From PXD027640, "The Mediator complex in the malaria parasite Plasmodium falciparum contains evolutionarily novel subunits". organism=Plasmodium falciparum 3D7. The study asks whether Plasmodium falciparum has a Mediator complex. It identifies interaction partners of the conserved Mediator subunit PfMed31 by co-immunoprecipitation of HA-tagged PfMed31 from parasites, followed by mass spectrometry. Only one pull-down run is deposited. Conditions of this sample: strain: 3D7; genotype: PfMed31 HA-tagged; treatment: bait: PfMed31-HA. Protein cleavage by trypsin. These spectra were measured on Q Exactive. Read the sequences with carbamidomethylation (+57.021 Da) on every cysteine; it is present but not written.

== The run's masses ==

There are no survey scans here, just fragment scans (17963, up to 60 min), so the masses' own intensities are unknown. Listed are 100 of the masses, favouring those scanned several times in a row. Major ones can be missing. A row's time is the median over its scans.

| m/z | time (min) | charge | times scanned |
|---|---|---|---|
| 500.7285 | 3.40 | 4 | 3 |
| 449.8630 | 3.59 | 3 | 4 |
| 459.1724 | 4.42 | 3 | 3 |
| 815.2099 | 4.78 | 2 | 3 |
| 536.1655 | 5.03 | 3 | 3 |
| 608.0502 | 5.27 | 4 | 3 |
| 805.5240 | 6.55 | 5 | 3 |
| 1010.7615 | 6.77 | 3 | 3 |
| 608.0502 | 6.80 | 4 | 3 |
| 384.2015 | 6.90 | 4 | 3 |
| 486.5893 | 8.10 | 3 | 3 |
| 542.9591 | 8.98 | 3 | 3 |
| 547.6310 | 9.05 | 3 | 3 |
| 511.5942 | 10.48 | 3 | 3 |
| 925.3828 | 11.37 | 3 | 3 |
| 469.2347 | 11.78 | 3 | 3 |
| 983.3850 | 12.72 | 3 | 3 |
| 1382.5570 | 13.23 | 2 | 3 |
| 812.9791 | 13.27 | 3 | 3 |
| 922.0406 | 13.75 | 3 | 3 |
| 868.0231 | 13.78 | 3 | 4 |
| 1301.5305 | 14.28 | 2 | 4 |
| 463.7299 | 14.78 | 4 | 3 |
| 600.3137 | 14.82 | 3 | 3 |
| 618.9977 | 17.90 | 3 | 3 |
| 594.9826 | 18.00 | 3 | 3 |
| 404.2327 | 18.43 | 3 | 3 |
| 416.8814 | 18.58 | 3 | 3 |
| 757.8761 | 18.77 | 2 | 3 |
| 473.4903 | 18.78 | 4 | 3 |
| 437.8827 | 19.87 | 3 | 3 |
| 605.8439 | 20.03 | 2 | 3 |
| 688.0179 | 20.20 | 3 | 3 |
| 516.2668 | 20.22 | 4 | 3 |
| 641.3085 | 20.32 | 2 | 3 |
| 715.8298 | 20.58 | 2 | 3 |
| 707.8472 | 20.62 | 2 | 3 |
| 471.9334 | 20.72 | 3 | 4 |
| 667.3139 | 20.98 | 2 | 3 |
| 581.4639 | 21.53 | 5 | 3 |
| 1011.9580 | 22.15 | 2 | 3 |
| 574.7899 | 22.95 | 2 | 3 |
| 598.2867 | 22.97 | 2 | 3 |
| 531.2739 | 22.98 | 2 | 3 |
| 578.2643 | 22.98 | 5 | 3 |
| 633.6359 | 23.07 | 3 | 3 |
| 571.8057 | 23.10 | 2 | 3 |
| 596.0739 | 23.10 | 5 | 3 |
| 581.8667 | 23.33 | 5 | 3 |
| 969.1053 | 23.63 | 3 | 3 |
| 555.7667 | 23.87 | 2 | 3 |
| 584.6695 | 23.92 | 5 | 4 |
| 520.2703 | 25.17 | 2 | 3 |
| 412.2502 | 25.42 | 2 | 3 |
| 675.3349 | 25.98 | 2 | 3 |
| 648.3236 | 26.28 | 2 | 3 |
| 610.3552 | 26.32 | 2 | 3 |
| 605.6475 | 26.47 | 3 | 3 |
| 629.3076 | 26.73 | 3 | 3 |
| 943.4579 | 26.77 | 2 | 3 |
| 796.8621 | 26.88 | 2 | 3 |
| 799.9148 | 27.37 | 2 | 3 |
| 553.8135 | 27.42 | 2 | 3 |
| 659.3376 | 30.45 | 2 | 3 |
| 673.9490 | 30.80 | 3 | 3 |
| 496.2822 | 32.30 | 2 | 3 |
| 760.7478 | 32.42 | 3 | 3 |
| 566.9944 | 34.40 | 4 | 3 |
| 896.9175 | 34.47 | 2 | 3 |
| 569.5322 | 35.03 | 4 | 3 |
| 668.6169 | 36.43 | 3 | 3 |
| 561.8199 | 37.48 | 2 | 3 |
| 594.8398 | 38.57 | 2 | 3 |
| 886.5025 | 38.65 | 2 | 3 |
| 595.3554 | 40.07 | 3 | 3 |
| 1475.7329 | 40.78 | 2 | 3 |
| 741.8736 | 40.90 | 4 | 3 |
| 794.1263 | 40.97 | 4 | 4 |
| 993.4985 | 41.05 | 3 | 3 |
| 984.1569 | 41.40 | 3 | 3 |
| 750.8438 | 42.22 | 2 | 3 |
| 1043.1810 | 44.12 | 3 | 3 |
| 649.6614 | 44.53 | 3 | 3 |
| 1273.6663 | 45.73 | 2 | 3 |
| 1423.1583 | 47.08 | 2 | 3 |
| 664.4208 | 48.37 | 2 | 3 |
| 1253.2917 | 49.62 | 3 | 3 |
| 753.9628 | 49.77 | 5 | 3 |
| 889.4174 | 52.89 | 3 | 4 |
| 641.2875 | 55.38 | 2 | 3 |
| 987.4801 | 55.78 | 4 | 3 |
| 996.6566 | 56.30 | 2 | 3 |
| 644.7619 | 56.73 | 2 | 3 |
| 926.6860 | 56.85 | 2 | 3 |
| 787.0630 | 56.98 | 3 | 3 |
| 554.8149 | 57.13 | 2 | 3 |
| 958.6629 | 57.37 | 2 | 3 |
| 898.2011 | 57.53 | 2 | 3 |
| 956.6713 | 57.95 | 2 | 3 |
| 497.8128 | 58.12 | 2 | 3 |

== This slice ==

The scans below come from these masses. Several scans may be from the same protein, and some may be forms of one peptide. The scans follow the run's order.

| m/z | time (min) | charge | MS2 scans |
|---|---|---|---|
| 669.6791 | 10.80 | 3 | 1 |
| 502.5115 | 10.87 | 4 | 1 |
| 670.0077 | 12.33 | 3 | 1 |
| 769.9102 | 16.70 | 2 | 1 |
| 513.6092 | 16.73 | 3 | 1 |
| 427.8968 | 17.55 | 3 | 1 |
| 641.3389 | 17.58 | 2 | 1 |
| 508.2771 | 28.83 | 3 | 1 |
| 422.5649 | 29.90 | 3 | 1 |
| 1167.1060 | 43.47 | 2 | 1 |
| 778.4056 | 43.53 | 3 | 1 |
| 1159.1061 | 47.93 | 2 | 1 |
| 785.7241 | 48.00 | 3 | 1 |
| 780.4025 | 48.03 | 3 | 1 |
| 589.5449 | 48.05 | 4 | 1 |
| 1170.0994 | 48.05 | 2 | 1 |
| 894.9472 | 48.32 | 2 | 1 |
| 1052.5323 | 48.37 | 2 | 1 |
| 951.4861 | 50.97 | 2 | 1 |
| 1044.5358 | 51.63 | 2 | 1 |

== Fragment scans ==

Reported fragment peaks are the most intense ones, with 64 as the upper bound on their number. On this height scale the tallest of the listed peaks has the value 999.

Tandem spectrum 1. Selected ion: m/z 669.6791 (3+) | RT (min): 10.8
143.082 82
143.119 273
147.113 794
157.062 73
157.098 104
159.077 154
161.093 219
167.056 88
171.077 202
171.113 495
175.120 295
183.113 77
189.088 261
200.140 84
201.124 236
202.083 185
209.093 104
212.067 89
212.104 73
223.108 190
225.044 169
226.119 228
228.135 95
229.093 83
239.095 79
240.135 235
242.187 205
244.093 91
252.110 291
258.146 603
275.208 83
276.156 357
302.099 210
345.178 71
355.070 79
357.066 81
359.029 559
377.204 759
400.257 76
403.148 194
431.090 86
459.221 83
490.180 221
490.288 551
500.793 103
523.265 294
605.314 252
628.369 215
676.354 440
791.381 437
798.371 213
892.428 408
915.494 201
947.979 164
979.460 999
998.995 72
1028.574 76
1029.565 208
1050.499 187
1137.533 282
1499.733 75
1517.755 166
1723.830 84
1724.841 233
Assignment: IGLKTDKNSASTDADITEK
Posterior probability: 99%
Source protein: 60S ribosomal protein L3 (PF3D7_1027800, Q8IJC6)
Matched peaks: a2 = 143.119, y1 = 147.113, SA internal = 159.077, ST-28 internal = 161.093, ST-18 internal = 171.077, b2 = 171.113, ST internal = 189.088, NS internal = 202.083, LK internal = 242.187, y2-18 = 258.146, y2 = 276.156, DAD internal = 302.099, KTD internal = 345.178, y3 = 377.204, GLKT internal = 400.257, TDAD internal = 403.148, TDKN internal = 459.221, y4 = 490.288, y5 = 605.314, b6 = 628.369, y6 = 676.354, y7 = 791.381, y15(2+) = 798.371, y8 = 892.428, y9 = 979.460, b10 = 1028.574, y10 = 1050.499, y11 = 1137.533, b15-18 = 1499.733, b15 = 1517.755, y16 = 1723.830

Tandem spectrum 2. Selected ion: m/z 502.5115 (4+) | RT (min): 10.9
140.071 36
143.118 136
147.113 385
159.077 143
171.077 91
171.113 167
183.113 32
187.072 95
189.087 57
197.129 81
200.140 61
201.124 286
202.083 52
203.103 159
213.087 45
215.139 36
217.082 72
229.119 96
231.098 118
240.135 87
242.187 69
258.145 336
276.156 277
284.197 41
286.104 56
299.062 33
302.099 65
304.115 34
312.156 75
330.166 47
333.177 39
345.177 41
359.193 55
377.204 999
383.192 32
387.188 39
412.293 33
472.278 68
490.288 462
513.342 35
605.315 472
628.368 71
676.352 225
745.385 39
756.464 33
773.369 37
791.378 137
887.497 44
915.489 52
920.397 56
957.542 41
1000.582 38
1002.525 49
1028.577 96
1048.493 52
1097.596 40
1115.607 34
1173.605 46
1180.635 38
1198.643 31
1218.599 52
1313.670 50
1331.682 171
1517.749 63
Same neutral mass as scan 1, in a different charge state and at about the same time. Recurring here: that scan's b15, y1, y2, y3, y4, y5, y6 and y7.
Assignment: IGLKTDKNSASTDADITEK
Posterior probability: 99%
Source protein: 60S ribosomal protein L3 (PF3D7_1027800, Q8IJC6)
Matched peaks: a2 = 143.118, y1 = 147.113, SA internal = 159.077, ST-18 internal = 171.077, b2 = 171.113, DA internal = 187.072, ST internal = 189.087, IT-18 internal = 197.129, DI-28 internal = 201.124, NS internal = 202.083, TE-28 internal = 203.103, TE-18 internal = 213.087, IT internal = 215.139, TD internal = 217.082, DI internal = 229.119, TE internal = 231.098, LK internal = 242.187, y2-18 = 258.145, y2 = 276.156, b3 = 284.197, STD-18 internal = 286.104, DAD internal = 302.099, STD internal = 304.115, y6-17(2+) = 330.166, KTD internal = 345.177, y3-18 = 359.193, y3 = 377.204, y7-18(2+) = 387.188, b4 = 412.293, y4-18 = 472.278, y4 = 490.288, b5 = 513.342, y5 = 605.315, b6 = 628.368, y6 = 676.352, b7 = 756.464, y7-18 = 773.369, y7 = 791.378, b9 = 957.542, a10 = 1000.582, b10 = 1028.577, b11-18 = 1097.596, b11 = 1115.607, b12-18 = 1198.643, b13-18 = 1313.670, b13 = 1331.682, b15 = 1517.749

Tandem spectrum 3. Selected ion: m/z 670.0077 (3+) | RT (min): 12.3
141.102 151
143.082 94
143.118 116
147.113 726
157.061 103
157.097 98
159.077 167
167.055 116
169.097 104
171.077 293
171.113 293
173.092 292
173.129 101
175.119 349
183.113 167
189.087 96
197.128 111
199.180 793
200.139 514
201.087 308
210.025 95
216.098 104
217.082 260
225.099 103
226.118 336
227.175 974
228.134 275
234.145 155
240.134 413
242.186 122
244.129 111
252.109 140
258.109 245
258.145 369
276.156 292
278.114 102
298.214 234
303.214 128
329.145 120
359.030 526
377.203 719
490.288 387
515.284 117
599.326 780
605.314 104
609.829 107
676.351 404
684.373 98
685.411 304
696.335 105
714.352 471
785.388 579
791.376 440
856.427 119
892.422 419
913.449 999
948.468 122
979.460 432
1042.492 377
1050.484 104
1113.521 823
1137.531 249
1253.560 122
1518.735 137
Compared with scan 2, the neutral mass is about 0.98 Da heavier. Shared peaks include that scan's b2, y1, y2, y3, y4, y5, y6 and y7. Shifted by that mass: scan 2's b15 to 1518.735.
Assignment: IGLKTDKN[+0.9840]SASTDADITEK
Posterior probability: 85%
Source protein: 60S ribosomal protein L3 (PF3D7_1027800, Q8IJC6)
Matched peaks: a2 = 143.118, y1 = 147.113, b2 = 171.113, y2-18 = 258.145, y2 = 276.156, y3 = 377.203, y4 = 490.288, b10(2+) = 515.284, y5 = 605.314, y6 = 676.351, y7 = 791.376, y8 = 892.422, y9 = 979.460, y11 = 1137.531, b15 = 1518.735

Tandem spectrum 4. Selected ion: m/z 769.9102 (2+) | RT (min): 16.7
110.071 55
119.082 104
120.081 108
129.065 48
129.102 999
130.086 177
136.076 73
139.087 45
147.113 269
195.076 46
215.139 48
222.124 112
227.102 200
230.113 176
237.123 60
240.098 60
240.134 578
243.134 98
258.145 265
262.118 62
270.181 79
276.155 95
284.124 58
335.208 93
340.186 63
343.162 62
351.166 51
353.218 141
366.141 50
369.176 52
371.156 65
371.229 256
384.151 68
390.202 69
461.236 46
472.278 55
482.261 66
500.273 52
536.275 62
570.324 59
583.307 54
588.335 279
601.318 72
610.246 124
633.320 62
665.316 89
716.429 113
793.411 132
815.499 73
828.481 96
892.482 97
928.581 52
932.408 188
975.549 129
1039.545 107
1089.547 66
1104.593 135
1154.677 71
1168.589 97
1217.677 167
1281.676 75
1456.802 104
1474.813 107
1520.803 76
Assignment: EKLEFVKEM[+15.9949]LEK
Posterior probability: 99%
Source protein: 60S ribosomal protein L3 (PF3D7_1027800, Q8IJC6)
Matched peaks: imm(F) = 120.081, y1-18 = 129.102, y1-17 = 130.086, y1 = 147.113, b2-18 = 240.134, b2 = 258.145, y2 = 276.155, b3-18 = 353.218, b3 = 371.229, LEF internal = 390.202, a4 = 472.278, b4-18 = 482.261, b4 = 500.273, y4 = 536.275, y5-64 = 601.318, y5 = 665.316, y6 = 793.411, y7-64 = 828.481, y7 = 892.482, y8-64 = 975.549, y8 = 1039.545, y9-64 = 1104.593, y9 = 1168.589, y10-64 = 1217.677, y10 = 1281.676

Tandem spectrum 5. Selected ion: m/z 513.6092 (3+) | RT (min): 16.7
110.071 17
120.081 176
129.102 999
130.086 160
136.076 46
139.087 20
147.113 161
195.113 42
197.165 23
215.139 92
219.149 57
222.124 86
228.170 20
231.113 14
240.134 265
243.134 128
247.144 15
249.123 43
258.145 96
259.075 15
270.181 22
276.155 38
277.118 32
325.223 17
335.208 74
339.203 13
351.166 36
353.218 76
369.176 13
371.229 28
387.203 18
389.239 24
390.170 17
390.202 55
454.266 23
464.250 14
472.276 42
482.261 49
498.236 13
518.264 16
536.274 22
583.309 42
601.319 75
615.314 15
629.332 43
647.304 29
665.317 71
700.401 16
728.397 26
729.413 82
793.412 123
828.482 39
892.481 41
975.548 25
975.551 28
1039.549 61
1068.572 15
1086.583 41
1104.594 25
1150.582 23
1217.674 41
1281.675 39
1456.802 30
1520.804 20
Same neutral mass as scan 4, at another charge and at about the same time. The peaks in common include that scan's y1, y2, y4, y5, y6, y7, y8 and y10.
Assignment: EKLEFVKEM[+15.9949]LEK
Posterior probability: 99%
Source protein: 60S ribosomal protein L3 (PF3D7_1027800, Q8IJC6)
Matched peaks: imm(F) = 120.081, y1-18 = 129.102, y1-17 = 130.086, y1 = 147.113, b2-18 = 240.134, b2 = 258.145, y2 = 276.155, b3-18 = 353.218, b3 = 371.229, y3 = 389.239, EM[+15.9949]L internal = 390.170, y9(3+) = 390.202, y4-64 = 472.276, b4-18 = 482.261, y4-18 = 518.264, y4 = 536.274, y5-64 = 601.319, b5-18 = 629.332, y5-18 = 647.304, y5 = 665.317, b6-18 = 728.397, y6-64 = 729.413, y6 = 793.412, y7-64 = 828.482, y7 = 892.481, y8-64 = 975.551, y8 = 1039.549, b9-64 = 1086.583, y9-64 = 1104.594, b9 = 1150.582, y10-64 = 1217.674, y10 = 1281.675

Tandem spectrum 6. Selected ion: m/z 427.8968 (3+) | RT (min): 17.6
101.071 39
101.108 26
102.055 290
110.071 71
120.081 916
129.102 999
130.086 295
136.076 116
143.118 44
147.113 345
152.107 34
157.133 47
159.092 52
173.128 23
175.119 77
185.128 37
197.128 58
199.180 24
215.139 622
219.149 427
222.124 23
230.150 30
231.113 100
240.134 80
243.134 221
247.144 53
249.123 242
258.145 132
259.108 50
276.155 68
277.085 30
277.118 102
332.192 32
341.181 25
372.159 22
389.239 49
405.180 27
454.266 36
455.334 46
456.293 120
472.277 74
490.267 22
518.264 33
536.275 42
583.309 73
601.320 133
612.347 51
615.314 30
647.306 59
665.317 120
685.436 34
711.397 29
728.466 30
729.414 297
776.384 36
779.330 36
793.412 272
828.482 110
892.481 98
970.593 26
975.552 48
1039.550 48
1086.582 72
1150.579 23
Compared with scan 5, this peptide measures about 257.14 Da lighter. Recurring here: that scan's y1, y2, y3, y4, y5, y6, y7 and y8.
Assignment: LEFVKEM[+15.9949]LEK
Posterior probability: 99%
Source protein: 60S ribosomal protein L3 (PF3D7_1027800, Q8IJC6)
Matched peaks: imm(K) = 101.108, imm(E) = 102.055, imm(F) = 120.081, y1-18 = 129.102, y1-17 = 130.086, y1 = 147.113, a2 = 215.139, FV-28 internal = 219.149, b2 = 243.134, FV internal = 247.144, EF-28 internal = 249.123, y2-18 = 258.145, EF-18 internal = 259.108, y2 = 276.155, EM[+15.9949] internal = 277.085, EF internal = 277.118, y3 = 389.239, KEM[+15.9949] internal = 405.180, y4-64 = 472.277, y4-18 = 518.264, y4 = 536.275, y5-64 = 601.320, y5-18 = 647.306, y5 = 665.317, y6-64 = 729.414, y6-17 = 776.384, y6 = 793.412, y7-64 = 828.482, y7 = 892.481, y8-64 = 975.552, y8 = 1039.550, y9-18 = 1150.579

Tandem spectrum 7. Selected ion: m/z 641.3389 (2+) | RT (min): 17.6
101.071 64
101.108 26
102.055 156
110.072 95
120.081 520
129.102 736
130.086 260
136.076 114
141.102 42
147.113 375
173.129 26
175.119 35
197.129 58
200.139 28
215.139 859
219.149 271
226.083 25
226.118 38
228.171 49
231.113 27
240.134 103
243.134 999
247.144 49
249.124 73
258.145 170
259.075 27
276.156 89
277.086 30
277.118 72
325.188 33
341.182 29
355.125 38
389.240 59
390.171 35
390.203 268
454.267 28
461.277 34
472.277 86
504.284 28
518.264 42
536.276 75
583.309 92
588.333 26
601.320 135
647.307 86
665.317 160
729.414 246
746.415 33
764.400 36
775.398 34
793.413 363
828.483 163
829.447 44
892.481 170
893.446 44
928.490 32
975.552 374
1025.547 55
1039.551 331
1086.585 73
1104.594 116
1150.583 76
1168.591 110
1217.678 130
Same neutral mass as scan 6, in a different charge state and at about the same time. Recurring here: that scan's y1, y2, y3, y4, y5, y6, y7 and y8.
Assignment: LEFVKEM[+15.9949]LEK
Posterior probability: 99%
Source protein: 60S ribosomal protein L3 (PF3D7_1027800, Q8IJC6)
Matched peaks: imm(K) = 101.108, imm(E) = 102.055, imm(F) = 120.081, y1-18 = 129.102, y1-17 = 130.086, y1 = 147.113, a2 = 215.139, FV-28 internal = 219.149, VK internal = 228.171, b2 = 243.134, FV internal = 247.144, EF-28 internal = 249.124, y2-18 = 258.145, EM[+15.9949]-18 internal = 259.075, y2 = 276.156, EM[+15.9949] internal = 277.086, EF internal = 277.118, y3 = 389.240, EM[+15.9949]L internal = 390.171, b3 = 390.203, y4-64 = 472.277, EFVK internal = 504.284, y4-18 = 518.264, y4 = 536.276, y5-64 = 601.320, y5-18 = 647.307, y5 = 665.317, y6-64 = 729.414, b6 = 746.415, y6-18 = 775.398, y6 = 793.413, y7-64 = 828.483, b7-64 = 829.447, y7 = 892.481, b7 = 893.446, y8-64 = 975.552, y8 = 1039.551, y9-64 = 1104.594, y9-18 = 1150.583, y9 = 1168.591

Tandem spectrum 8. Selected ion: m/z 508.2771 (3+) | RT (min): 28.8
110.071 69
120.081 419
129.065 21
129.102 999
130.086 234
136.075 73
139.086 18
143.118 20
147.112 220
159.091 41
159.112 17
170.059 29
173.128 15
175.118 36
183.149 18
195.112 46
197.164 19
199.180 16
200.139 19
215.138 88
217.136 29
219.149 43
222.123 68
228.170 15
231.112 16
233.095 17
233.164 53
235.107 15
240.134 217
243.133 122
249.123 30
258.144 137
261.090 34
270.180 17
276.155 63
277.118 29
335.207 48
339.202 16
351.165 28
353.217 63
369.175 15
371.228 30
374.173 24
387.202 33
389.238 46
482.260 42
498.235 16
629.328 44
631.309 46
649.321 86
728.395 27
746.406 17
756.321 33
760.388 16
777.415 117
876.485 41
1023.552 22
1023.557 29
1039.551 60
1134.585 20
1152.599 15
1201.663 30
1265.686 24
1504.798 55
Compared with scan 5, this peptide measures about 16.00 Da lighter. The peaks in common include that scan's b2, b3, y1, y2 and y3. Shifted by that mass: that scan's b9 to 1134.585, y5 to 649.321, y6 to 777.415, y7 to 876.485, y8 to 1023.557.
Assignment: EKLEFVKEMLEK
Posterior probability: 99%
Source protein: 60S ribosomal protein L3 (PF3D7_1027800, Q8IJC6)
Matched peaks: imm(F) = 120.081, y1-18 = 129.102, y1-17 = 130.086, y1 = 147.112, LE-28 internal = 215.138, VK internal = 228.170, EM-28 internal = 233.095, b2-18 = 240.134, LE internal = 243.133, EF-28 internal = 249.123, b2 = 258.144, EM internal = 261.090, y2 = 276.155, EF internal = 277.118, b3-18 = 353.217, b3 = 371.228, EML internal = 374.173, y3 = 389.238, b4-18 = 482.260, b5-18 = 629.328, y5-18 = 631.309, y5 = 649.321, b6-18 = 728.395, b6 = 746.406, y6-17 = 760.388, y6 = 777.415, y7 = 876.485, y8 = 1023.557, b9 = 1134.585, y9 = 1152.599, y10 = 1265.686

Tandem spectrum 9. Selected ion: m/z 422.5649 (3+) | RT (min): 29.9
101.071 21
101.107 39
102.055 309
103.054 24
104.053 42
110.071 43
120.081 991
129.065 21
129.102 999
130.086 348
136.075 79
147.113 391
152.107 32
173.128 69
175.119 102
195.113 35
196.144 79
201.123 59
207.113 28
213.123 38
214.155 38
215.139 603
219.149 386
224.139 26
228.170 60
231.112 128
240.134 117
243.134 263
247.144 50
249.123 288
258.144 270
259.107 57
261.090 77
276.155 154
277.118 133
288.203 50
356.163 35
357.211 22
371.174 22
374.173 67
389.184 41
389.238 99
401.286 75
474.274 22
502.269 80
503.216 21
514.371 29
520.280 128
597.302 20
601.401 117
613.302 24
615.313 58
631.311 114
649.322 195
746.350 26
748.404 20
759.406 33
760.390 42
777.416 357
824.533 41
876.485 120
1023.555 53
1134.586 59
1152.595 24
Against scan 7, this peptide measures about 15.99 Da lighter. Recurring here: scan 7's b2, y1, y2 and y3. Moved by the same mass: scan 7's y4 to 520.280, y5 to 649.322, y6 to 777.416, y7 to 876.485, y8 to 1023.555.
Assignment: LEFVKEMLEK
Posterior probability: 99%
Source protein: 60S ribosomal protein L3 (PF3D7_1027800, Q8IJC6)
Matched peaks: imm(K) = 101.107, imm(E) = 102.055, imm(M) = 104.053, imm(F) = 120.081, y1-18 = 129.102, y1-17 = 130.086, y1 = 147.113, a2 = 215.139, FV-28 internal = 219.149, VK internal = 228.170, b2 = 243.134, FV internal = 247.144, EF-28 internal = 249.123, y2-18 = 258.144, EF-18 internal = 259.107, EM internal = 261.090, y2 = 276.155, EF internal = 277.118, EML-18 internal = 356.163, VKE internal = 357.211, KEM-18 internal = 371.174, EML internal = 374.173, KEM internal = 389.184, y3 = 389.238, y4-18 = 502.269, EMLE internal = 503.216, y4 = 520.280, y5-18 = 631.311, y5 = 649.322, y6-18 = 759.406, y6-17 = 760.390, y6 = 777.416, y7 = 876.485, y8 = 1023.555, y9-18 = 1134.586, y9 = 1152.595

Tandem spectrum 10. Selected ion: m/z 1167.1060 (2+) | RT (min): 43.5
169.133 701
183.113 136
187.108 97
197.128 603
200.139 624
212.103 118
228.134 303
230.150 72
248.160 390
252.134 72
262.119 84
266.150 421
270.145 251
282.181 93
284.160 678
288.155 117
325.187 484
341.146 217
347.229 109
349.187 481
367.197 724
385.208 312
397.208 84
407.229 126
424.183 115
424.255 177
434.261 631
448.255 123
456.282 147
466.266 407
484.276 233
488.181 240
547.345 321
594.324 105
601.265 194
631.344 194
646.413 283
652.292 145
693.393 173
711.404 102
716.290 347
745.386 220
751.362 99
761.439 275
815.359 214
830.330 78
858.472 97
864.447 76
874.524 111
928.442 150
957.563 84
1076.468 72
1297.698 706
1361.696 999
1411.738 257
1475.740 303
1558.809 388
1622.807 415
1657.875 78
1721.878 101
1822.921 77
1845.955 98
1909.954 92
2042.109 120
Assignment: NLPVSTVFNPNEM[+15.9949]IDVISVTK
Posterior probability: 99%
Source protein: 60S ribosomal protein L3 (PF3D7_1027800, Q8IJC6)
Matched peaks: a2 = 200.139, b2 = 228.134, y2-18 = 230.150, y2 = 248.160, PVS-18 internal = 266.150, VST-18 internal = 270.145, PVS internal = 284.160, VST internal = 288.155, b3 = 325.187, PNE internal = 341.146, y3 = 347.229, PVST internal = 385.208, b4-17 = 407.229, b4 = 424.255, y4 = 434.261, PVSTV internal = 484.276, PNEM[+15.9949] internal = 488.181, y5 = 547.345, b6-18 = 594.324, PNEM[+15.9949]I internal = 601.265, PVSTVF internal = 631.344, y6 = 646.413, b7-18 = 693.393, b7 = 711.404, PNEM[+15.9949]ID internal = 716.290, y7 = 761.439, b8 = 858.472, y8 = 874.524, y9-64 = 957.563, y12-64 = 1297.698, y12 = 1361.696, y13-64 = 1411.738, y13 = 1475.740, y14-64 = 1558.809, y14 = 1622.807, y15-64 = 1657.875, y15 = 1721.878, y16 = 1822.921, y17-64 = 1845.955, y17 = 1909.954

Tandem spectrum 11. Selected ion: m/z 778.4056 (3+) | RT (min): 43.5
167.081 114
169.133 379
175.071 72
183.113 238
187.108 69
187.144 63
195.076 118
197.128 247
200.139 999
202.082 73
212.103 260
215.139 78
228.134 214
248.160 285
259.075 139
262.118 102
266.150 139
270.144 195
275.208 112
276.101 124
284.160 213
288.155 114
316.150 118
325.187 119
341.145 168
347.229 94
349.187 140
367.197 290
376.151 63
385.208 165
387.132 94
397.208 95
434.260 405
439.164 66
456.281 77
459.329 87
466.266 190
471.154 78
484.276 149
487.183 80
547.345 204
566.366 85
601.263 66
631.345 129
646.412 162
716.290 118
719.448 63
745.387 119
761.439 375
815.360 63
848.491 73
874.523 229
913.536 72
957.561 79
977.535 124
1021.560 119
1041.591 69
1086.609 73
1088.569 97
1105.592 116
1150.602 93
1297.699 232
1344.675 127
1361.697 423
The same neutral mass as scan 10, at another charge and at about the same time. The peaks in common include that scan's y2, y3, y4, y5, y6, y7, y8 and y12.
Assignment: NLPVSTVFNPNEM[+15.9949]IDVISVTK
Posterior probability: 99%
Source protein: 60S ribosomal protein L3 (PF3D7_1027800, Q8IJC6)
Matched peaks: a2 = 200.139, b2 = 228.134, y2 = 248.160, PVS-18 internal = 266.150, VST-18 internal = 270.144, PVS internal = 284.160, VST internal = 288.155, b3 = 325.187, PNE internal = 341.145, y3 = 347.229, M[+15.9949]ID internal = 376.151, PVST internal = 385.208, y4 = 434.260, PVSTV internal = 484.276, y5 = 547.345, PNEM[+15.9949]I internal = 601.263, PVSTVF internal = 631.345, y6 = 646.412, PNEM[+15.9949]ID internal = 716.290, y7 = 761.439, y8 = 874.523, y9-64 = 957.561, y9 = 1021.560, y10-64 = 1086.609, y10 = 1150.602, y12-64 = 1297.699, y12-17 = 1344.675, y12 = 1361.697

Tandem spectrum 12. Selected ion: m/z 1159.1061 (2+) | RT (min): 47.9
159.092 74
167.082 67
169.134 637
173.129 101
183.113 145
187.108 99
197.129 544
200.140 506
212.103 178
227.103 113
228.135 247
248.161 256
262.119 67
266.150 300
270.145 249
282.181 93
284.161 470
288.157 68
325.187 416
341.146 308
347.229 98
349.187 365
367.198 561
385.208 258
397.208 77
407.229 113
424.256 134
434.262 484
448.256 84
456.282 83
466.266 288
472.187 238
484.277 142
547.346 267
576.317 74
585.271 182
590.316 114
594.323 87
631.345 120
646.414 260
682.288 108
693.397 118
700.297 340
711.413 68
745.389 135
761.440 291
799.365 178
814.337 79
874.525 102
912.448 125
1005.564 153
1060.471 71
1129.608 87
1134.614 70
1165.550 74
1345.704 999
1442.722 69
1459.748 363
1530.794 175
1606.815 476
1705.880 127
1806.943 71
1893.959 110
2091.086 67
Relative to scan 11, this peptide measures about 16.00 Da lighter. The peaks in common include scan 11's b3, y2, y3, y4, y5, y6, y7 and y8. Shifted by that mass: scan 11's y9 to 1005.564, y10 to 1134.614, y12 to 1345.704.
Assignment: NLPVSTVFNPNEMIDVISVTK
Posterior probability: 99%
Source protein: 60S ribosomal protein L3 (PF3D7_1027800, Q8IJC6)
Matched peaks: PV-28 internal = 169.134, VS internal = 187.108, PV internal = 197.129, a2 = 200.140, NP internal = 212.103, b2 = 228.135, y2 = 248.161, FN internal = 262.119, PVS-18 internal = 266.150, VST-18 internal = 270.145, PVS internal = 284.161, VST internal = 288.157, b3 = 325.187, PNE internal = 341.146, y3 = 347.229, PVST internal = 385.208, b4-17 = 407.229, b4 = 424.256, y4 = 434.262, PNEM internal = 472.187, PVSTV internal = 484.277, y5 = 547.346, PNEMI internal = 585.271, b6-18 = 594.323, PVSTVF internal = 631.345, y6 = 646.414, b7-18 = 693.397, PNEMID internal = 700.297, y7 = 761.440, y8 = 874.525, y9 = 1005.564, y10 = 1134.614, y12 = 1345.704, y13-17 = 1442.722, y13 = 1459.748, y14 = 1606.815, y15 = 1705.880, y16 = 1806.943, y17 = 1893.959

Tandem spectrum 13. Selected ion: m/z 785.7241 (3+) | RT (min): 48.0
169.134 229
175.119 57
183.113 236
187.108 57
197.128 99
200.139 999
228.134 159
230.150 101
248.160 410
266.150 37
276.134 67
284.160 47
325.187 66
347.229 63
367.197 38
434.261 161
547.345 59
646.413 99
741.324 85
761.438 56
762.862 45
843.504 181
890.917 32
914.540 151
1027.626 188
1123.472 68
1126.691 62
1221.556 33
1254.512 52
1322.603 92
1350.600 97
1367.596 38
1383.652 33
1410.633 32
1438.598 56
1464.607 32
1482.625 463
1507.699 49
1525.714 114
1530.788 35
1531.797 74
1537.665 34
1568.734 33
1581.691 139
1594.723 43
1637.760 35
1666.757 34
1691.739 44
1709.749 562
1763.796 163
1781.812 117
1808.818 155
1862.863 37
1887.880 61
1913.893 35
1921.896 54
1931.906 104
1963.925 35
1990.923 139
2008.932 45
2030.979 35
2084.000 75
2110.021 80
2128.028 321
Against scan 12, the neutral mass is about 37.95 Da heavier. Shared peaks include scan 12's b2, b3, y2, y3, y4, y5, y6 and y7. Shifted by that mass: that scan's y12 to 1383.652, y17 to 1931.906.
Assignment: NLPVSTVFNPNEMIDVISVTK + a calcium ion in place of two protons (+37.947 Da) (site open)
Posterior probability: 90%
Source protein: 60S ribosomal protein L3 (PF3D7_1027800, Q8IJC6)
Matched peaks: PV-28 internal = 169.134, VS internal = 187.108, PV internal = 197.128, a2 = 200.139, b2 = 228.134, y2-18 = 230.150, y2 = 248.160, PVS-18 internal = 266.150, PVS internal = 284.160, b3 = 325.187, y3 = 347.229, y4 = 434.261, y5 = 547.345, y6 = 646.413, y7 = 761.438, a12 = 1322.603, b12 = 1350.600, y12 = 1383.652, b13-17 = 1464.607, b14 = 1594.723, b15-18 = 1691.739, b15 = 1709.749, b16 = 1808.818, y17-18 = 1913.893, b17 = 1921.896, y17 = 1931.906, b18-18 = 1990.923, b18 = 2008.932, y18 = 2030.979, y19-18 = 2110.021, y19 = 2128.028

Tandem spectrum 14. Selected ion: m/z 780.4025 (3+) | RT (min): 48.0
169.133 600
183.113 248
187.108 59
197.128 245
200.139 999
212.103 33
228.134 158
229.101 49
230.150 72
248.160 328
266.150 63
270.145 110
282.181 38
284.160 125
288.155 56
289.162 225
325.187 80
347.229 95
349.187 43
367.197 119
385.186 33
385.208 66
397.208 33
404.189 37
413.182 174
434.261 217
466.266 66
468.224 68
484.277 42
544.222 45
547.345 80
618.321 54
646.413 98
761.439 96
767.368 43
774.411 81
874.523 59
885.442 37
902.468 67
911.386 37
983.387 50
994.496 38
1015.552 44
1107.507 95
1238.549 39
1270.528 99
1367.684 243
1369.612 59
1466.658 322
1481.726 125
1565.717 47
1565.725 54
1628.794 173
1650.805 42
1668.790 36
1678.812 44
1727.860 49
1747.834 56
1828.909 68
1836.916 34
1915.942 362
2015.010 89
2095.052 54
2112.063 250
Compared with scan 12, this peptide measures about 21.99 Da heavier. Recurring here: scan 12's b3, y2, y3, y4, y5, y6, y7 and y8. Moved by the same mass: that scan's y12 to 1367.684, y13 to 1481.726, y14 to 1628.794, y15 to 1727.860, y16 to 1828.909.
Assignment: NLPVSTVFNPNEMIDVISVTK with a sodium ion in place of a proton (+21.982 Da) (unlocalised)
Posterior probability: 90%
Source protein: 60S ribosomal protein L3 (PF3D7_1027800, Q8IJC6)
Matched peaks: PV-28 internal = 169.133, VS internal = 187.108, PV internal = 197.128, a2 = 200.139, NP internal = 212.103, b2 = 228.134, y2-18 = 230.150, y2 = 248.160, PVS-18 internal = 266.150, VST-18 internal = 270.145, PVS internal = 284.160, VST internal = 288.155, b3 = 325.187, y3 = 347.229, PVST internal = 385.208, y4 = 434.261, PVSTV internal = 484.277, y5 = 547.345, y6 = 646.413, y7 = 761.439, y8 = 874.523, y12 = 1367.684, y13 = 1481.726, y14 = 1628.794, y15 = 1727.860, y16 = 1828.909, y17 = 1915.942, y18 = 2015.010, y19-17 = 2095.052, y19 = 2112.063

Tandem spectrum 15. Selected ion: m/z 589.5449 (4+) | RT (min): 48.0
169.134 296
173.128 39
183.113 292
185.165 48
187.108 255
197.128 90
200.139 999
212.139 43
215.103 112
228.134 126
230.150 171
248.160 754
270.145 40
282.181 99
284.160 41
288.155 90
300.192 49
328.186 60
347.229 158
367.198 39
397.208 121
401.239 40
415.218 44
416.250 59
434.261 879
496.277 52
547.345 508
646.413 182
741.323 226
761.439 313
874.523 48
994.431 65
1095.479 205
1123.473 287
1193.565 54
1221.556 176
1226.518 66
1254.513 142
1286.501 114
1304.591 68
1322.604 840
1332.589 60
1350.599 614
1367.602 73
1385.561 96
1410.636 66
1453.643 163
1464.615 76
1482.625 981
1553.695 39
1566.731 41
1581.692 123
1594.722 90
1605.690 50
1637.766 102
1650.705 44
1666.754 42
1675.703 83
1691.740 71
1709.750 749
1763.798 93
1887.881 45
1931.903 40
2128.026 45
Same neutral mass as scan 13, at another charge and at about the same time. Shared peaks include that scan's y2, y3, y4, y5, y6, y7, y17 and y19.
Assignment: NLPVSTVFNPNEMIDVISVTK with a calcium ion in place of two protons (+37.947 Da); the site is not settled
Posterior probability: 90%
Source protein: 60S ribosomal protein L3 (PF3D7_1027800, Q8IJC6)
Matched peaks: PV-28 internal = 169.134, VS internal = 187.108, PV internal = 197.128, a2 = 200.139, DV internal = 215.103, b2 = 228.134, y2-18 = 230.150, y2 = 248.160, VST-18 internal = 270.145, VIS-18 internal = 282.181, PVS internal = 284.160, VST internal = 288.155, VIS internal = 300.192, IDV internal = 328.186, y3 = 347.229, ISVT internal = 401.239, DVIS internal = 415.218, y4-18 = 416.250, y4 = 434.261, y5 = 547.345, y6 = 646.413, y7 = 761.439, y8 = 874.523, a12 = 1322.604, b12-18 = 1332.589, b12 = 1350.599, b13-17 = 1464.615, a14 = 1566.731, b14 = 1594.722, b15-18 = 1691.740, b15 = 1709.750, y17 = 1931.903, y19 = 2128.026

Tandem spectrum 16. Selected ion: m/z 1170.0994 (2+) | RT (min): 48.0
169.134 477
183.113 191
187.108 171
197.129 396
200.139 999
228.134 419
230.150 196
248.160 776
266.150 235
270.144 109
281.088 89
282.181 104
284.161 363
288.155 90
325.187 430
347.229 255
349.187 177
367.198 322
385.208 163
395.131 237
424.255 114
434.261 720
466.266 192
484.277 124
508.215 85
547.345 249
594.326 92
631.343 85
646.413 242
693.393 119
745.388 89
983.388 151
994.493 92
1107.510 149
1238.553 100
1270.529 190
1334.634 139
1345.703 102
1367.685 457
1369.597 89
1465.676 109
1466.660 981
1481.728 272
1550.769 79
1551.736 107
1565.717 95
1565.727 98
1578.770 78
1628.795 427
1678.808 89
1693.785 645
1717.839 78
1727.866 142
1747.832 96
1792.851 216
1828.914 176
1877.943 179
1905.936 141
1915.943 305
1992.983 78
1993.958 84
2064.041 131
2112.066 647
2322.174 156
The same neutral mass as scan 14, in a different charge state and at about the same time. Recurring here: that scan's y6, y12, y13, y14, y15, y16, y17 and y19.
Assignment: NLPVSTVFNPNEMIDVISVTK + a sodium ion in place of a proton (+21.982 Da) (site open)
Posterior probability: 90%
Source protein: 60S ribosomal protein L3 (PF3D7_1027800, Q8IJC6)
Matched peaks: PV-28 internal = 169.134, VS internal = 187.108, PV internal = 197.129, a2 = 200.139, b2 = 228.134, y2-18 = 230.150, y2 = 248.160, PVS-18 internal = 266.150, VST-18 internal = 270.144, PVS internal = 284.161, VST internal = 288.155, b3 = 325.187, y3 = 347.229, PVST internal = 385.208, b4 = 424.255, y4 = 434.261, PVSTV internal = 484.277, y5 = 547.345, b6-18 = 594.326, PVSTVF internal = 631.343, y6 = 646.413, b7-18 = 693.393, b12 = 1334.634, y12 = 1367.685, b13 = 1465.676, y13 = 1481.728, a14 = 1550.769, b14 = 1578.770, y14 = 1628.795, b15 = 1693.785, y15 = 1727.866, b16 = 1792.851, y16 = 1828.914, a17 = 1877.943, b17 = 1905.936, y17 = 1915.943, b18 = 1992.983, y19 = 2112.066

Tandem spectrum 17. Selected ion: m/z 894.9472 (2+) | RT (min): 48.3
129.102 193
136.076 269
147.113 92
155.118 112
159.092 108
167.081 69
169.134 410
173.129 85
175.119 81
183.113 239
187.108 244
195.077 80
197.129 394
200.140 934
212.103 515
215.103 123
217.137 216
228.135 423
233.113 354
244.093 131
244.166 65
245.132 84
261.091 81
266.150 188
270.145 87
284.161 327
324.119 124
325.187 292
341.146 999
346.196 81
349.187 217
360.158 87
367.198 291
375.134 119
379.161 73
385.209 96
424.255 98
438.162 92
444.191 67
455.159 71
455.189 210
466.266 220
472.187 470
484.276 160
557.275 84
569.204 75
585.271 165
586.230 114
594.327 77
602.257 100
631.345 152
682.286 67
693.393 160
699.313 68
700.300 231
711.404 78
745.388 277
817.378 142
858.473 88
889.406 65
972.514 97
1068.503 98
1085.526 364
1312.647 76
Against scan 12, this peptide measures about 528.32 Da lighter. Shared peaks include scan 12's b2, b3 and b4. Shifted by that mass: that scan's y12 to 817.378 (y7 here).
Assignment: NLPVSTVFNPNEMIDV
Posterior probability: 99%
Source protein: 60S ribosomal protein L3 (PF3D7_1027800, Q8IJC6)
Matched peaks: a2 = 200.140, y2-18 = 215.103, b2 = 228.135, y2 = 233.113, PVS-18 internal = 266.150, PVS internal = 284.161, b3 = 325.187, PNE internal = 341.146, y3 = 346.196, MID internal = 360.158, NEM internal = 375.134, PVST internal = 385.209, b4 = 424.255, NPNE internal = 455.189, PNEM internal = 472.187, PVSTV internal = 484.276, PNEMI internal = 585.271, b6-18 = 594.327, PVSTVF internal = 631.345, b7-18 = 693.393, PNEMID internal = 700.300, b7 = 711.404, y7 = 817.378, b8 = 858.473, b9 = 972.514, b12 = 1312.647

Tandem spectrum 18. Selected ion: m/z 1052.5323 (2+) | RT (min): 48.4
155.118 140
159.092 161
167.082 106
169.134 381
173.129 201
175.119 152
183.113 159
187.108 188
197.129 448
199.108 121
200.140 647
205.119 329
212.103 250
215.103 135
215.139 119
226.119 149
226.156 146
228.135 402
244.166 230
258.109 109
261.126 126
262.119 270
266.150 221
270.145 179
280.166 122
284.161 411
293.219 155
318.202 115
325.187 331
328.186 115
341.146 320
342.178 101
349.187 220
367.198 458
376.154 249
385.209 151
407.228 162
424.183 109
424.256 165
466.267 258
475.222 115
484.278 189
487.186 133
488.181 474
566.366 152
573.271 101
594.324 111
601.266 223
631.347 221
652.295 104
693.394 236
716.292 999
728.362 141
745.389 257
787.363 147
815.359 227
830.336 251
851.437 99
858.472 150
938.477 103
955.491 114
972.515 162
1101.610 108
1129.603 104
Compared with scan 11, the neutral mass is about 229.14 Da lighter. Recurring here: that scan's b2 and b3. Shifted by that mass: scan 11's y4 to 205.119 (y2 here), y5 to 318.202 (y3 here).
Assignment: NLPVSTVFNPNEM[+15.9949]IDVISV
Posterior probability: 80%
Close rivals: NLPVSTVFNP[+15.9949]NEMIDVISV (5%)
The site of the modification is ambiguous.
Source protein: 60S ribosomal protein L3 (PF3D7_1027800, Q8IJC6)
Matched peaks (best match): y2-18 = 187.108, a2 = 200.140, y2 = 205.119, b2 = 228.135, PVS-18 internal = 266.150, PVS internal = 284.161, y3 = 318.202, b3 = 325.187, IDV internal = 328.186, PNE internal = 341.146, M[+15.9949]ID internal = 376.154, PVST internal = 385.209, b4-17 = 407.228, b4 = 424.256, M[+15.9949]IDV internal = 475.222, PVSTV internal = 484.278, PNEM[+15.9949] internal = 488.181, b6-18 = 594.324, PNEM[+15.9949]I internal = 601.266, PVSTVF internal = 631.347, b7-18 = 693.394, PNEM[+15.9949]ID internal = 716.292, b8 = 858.472, b9-17 = 955.491, b9 = 972.515

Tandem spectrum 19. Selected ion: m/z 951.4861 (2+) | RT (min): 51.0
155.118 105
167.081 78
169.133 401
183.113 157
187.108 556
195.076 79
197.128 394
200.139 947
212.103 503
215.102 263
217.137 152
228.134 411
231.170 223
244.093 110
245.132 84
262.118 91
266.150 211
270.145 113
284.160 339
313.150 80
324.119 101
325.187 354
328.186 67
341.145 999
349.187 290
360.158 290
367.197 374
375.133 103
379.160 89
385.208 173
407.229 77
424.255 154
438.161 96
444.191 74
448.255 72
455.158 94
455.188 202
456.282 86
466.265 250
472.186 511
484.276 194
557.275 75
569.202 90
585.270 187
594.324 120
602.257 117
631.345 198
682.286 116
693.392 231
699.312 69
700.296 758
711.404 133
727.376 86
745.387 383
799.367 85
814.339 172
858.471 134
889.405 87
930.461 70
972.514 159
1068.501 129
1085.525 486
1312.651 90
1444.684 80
Compared with scan 17, the neutral mass is about 113.08 Da heavier. Shared peaks include scan 17's b2, b3, b4, b7, b8, b9 and b12. Moved by the same mass: that scan's y7 to 930.461 (y8 here).
Assignment: NLPVSTVFNPNEMIDVI
Posterior probability: 99%
Source protein: 60S ribosomal protein L3 (PF3D7_1027800, Q8IJC6)
Matched peaks: a2 = 200.139, b2 = 228.134, y2 = 231.170, PVS-18 internal = 266.150, PVS internal = 284.160, b3 = 325.187, y3-18 = 328.186, PNE internal = 341.145, MID internal = 360.158, NEM internal = 375.133, PVST internal = 385.208, b4-17 = 407.229, b4 = 424.255, NPNE internal = 455.188, PNEM internal = 472.186, PVSTV internal = 484.276, PNEMI internal = 585.270, b6-18 = 594.324, PVSTVF internal = 631.345, b7-18 = 693.392, PNEMID internal = 700.296, b7 = 711.404, b8 = 858.471, y8 = 930.461, b9 = 972.514, b12 = 1312.651

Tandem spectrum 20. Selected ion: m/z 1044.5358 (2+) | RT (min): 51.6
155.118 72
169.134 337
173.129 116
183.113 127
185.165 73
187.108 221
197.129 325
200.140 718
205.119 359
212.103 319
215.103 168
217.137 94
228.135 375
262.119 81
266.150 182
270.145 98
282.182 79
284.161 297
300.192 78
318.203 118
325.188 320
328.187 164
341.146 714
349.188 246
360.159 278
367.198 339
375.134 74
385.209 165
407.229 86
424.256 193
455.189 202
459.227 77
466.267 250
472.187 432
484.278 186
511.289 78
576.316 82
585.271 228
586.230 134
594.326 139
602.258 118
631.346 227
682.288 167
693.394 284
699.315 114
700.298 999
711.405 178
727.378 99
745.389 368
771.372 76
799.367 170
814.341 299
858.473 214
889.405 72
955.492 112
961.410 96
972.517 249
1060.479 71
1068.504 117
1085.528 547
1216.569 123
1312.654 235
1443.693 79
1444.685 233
Compared with scan 19, the neutral mass is about 186.10 Da heavier. Recurring here: scan 19's b2, b3, b4, b7, b8, b9 and b12.
Assignment: NLPVSTVFNPNEMIDVISV
Posterior probability: 99%
Source protein: 60S ribosomal protein L3 (PF3D7_1027800, Q8IJC6)
Matched peaks: y2-18 = 187.108, a2 = 200.140, y2 = 205.119, b2 = 228.135, PVS-18 internal = 266.150, PVS internal = 284.161, y3-18 = 300.192, y3 = 318.203, b3 = 325.188, IDV internal = 328.187, PNE internal = 341.146, MID internal = 360.159, NEM internal = 375.134, PVST internal = 385.209, b4-17 = 407.229, b4 = 424.256, NPNE internal = 455.189, MIDV internal = 459.227, PNEM internal = 472.187, PVSTV internal = 484.278, b5 = 511.289, PNEMI internal = 585.271, b6-18 = 594.326, PVSTVF internal = 631.346, b7-18 = 693.394, PNEMID internal = 700.298, b7 = 711.405, b8 = 858.473, b9-17 = 955.492, b9 = 972.517, b12 = 1312.654, b13 = 1443.693

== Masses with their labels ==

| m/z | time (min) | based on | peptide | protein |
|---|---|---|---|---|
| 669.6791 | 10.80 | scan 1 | IGLKTDKNSASTDADITEK | 60S ribosomal protein L3 (Q8IJC6) |
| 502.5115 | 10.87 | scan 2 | IGLKTDKNSASTDADITEK | 60S ribosomal protein L3 (Q8IJC6) |
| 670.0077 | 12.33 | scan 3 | IGLKTDKN[+0.9840]SASTDADITEK | 60S ribosomal protein L3 (Q8IJC6) |
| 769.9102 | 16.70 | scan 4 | EKLEFVKEM[+15.9949]LEK | 60S ribosomal protein L3 (Q8IJC6) |
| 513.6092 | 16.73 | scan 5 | EKLEFVKEM[+15.9949]LEK | 60S ribosomal protein L3 (Q8IJC6) |
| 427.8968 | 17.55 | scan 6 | LEFVKEM[+15.9949]LEK | 60S ribosomal protein L3 (Q8IJC6) |
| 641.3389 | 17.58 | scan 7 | LEFVKEM[+15.9949]LEK | 60S ribosomal protein L3 (Q8IJC6) |
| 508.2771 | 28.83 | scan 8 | EKLEFVKEMLEK | 60S ribosomal protein L3 (Q8IJC6) |
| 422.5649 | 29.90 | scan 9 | LEFVKEMLEK | 60S ribosomal protein L3 (Q8IJC6) |
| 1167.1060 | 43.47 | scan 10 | NLPVSTVFNPNEM[+15.9949]IDVISVTK | 60S ribosomal protein L3 (Q8IJC6) |
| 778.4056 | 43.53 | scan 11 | NLPVSTVFNPNEM[+15.9949]IDVISVTK | 60S ribosomal protein L3 (Q8IJC6) |
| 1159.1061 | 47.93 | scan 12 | NLPVSTVFNPNEMIDVISVTK | 60S ribosomal protein L3 (Q8IJC6) |
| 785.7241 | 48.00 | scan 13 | NLPVSTVFNPNEMIDVISVTK + a calcium ion in place of two protons (+37.947 Da) (site open) | 60S ribosomal protein L3 (Q8IJC6) |
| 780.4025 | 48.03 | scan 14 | NLPVSTVFNPNEMIDVISVTK + a sodium ion in place of a proton (+21.982 Da) (site open) | 60S ribosomal protein L3 (Q8IJC6) |
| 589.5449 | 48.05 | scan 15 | NLPVSTVFNPNEMIDVISVTK with a calcium ion in place of two protons (+37.947 Da); the site is not settled | 60S ribosomal protein L3 (Q8IJC6) |
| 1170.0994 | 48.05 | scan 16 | NLPVSTVFNPNEMIDVISVTK with a sodium ion in place of a proton (+21.982 Da) (unlocalised) | 60S ribosomal protein L3 (Q8IJC6) |
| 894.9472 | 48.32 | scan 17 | NLPVSTVFNPNEMIDV | 60S ribosomal protein L3 (Q8IJC6) |
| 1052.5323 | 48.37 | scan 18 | NLPVSTVFNPNEM[+15.9949]IDVISV (site uncertain) | 60S ribosomal protein L3 (Q8IJC6) |
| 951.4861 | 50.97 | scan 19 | NLPVSTVFNPNEMIDVI | 60S ribosomal protein L3 (Q8IJC6) |
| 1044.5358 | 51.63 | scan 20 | NLPVSTVFNPNEMIDVISV | 60S ribosomal protein L3 (Q8IJC6) |

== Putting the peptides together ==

- Scans 1, 2, 3, 4, 5, 6, 7, 8, 9, 10, 11, 12, 13, 14, 15, 16, 17, 18, 19 and 20: 7 peptides of 60S ribosomal protein L3 (PF3D7_1027800, Q8IJC6). These scans cover residues 187-219 and 282-300 of its 386 residues.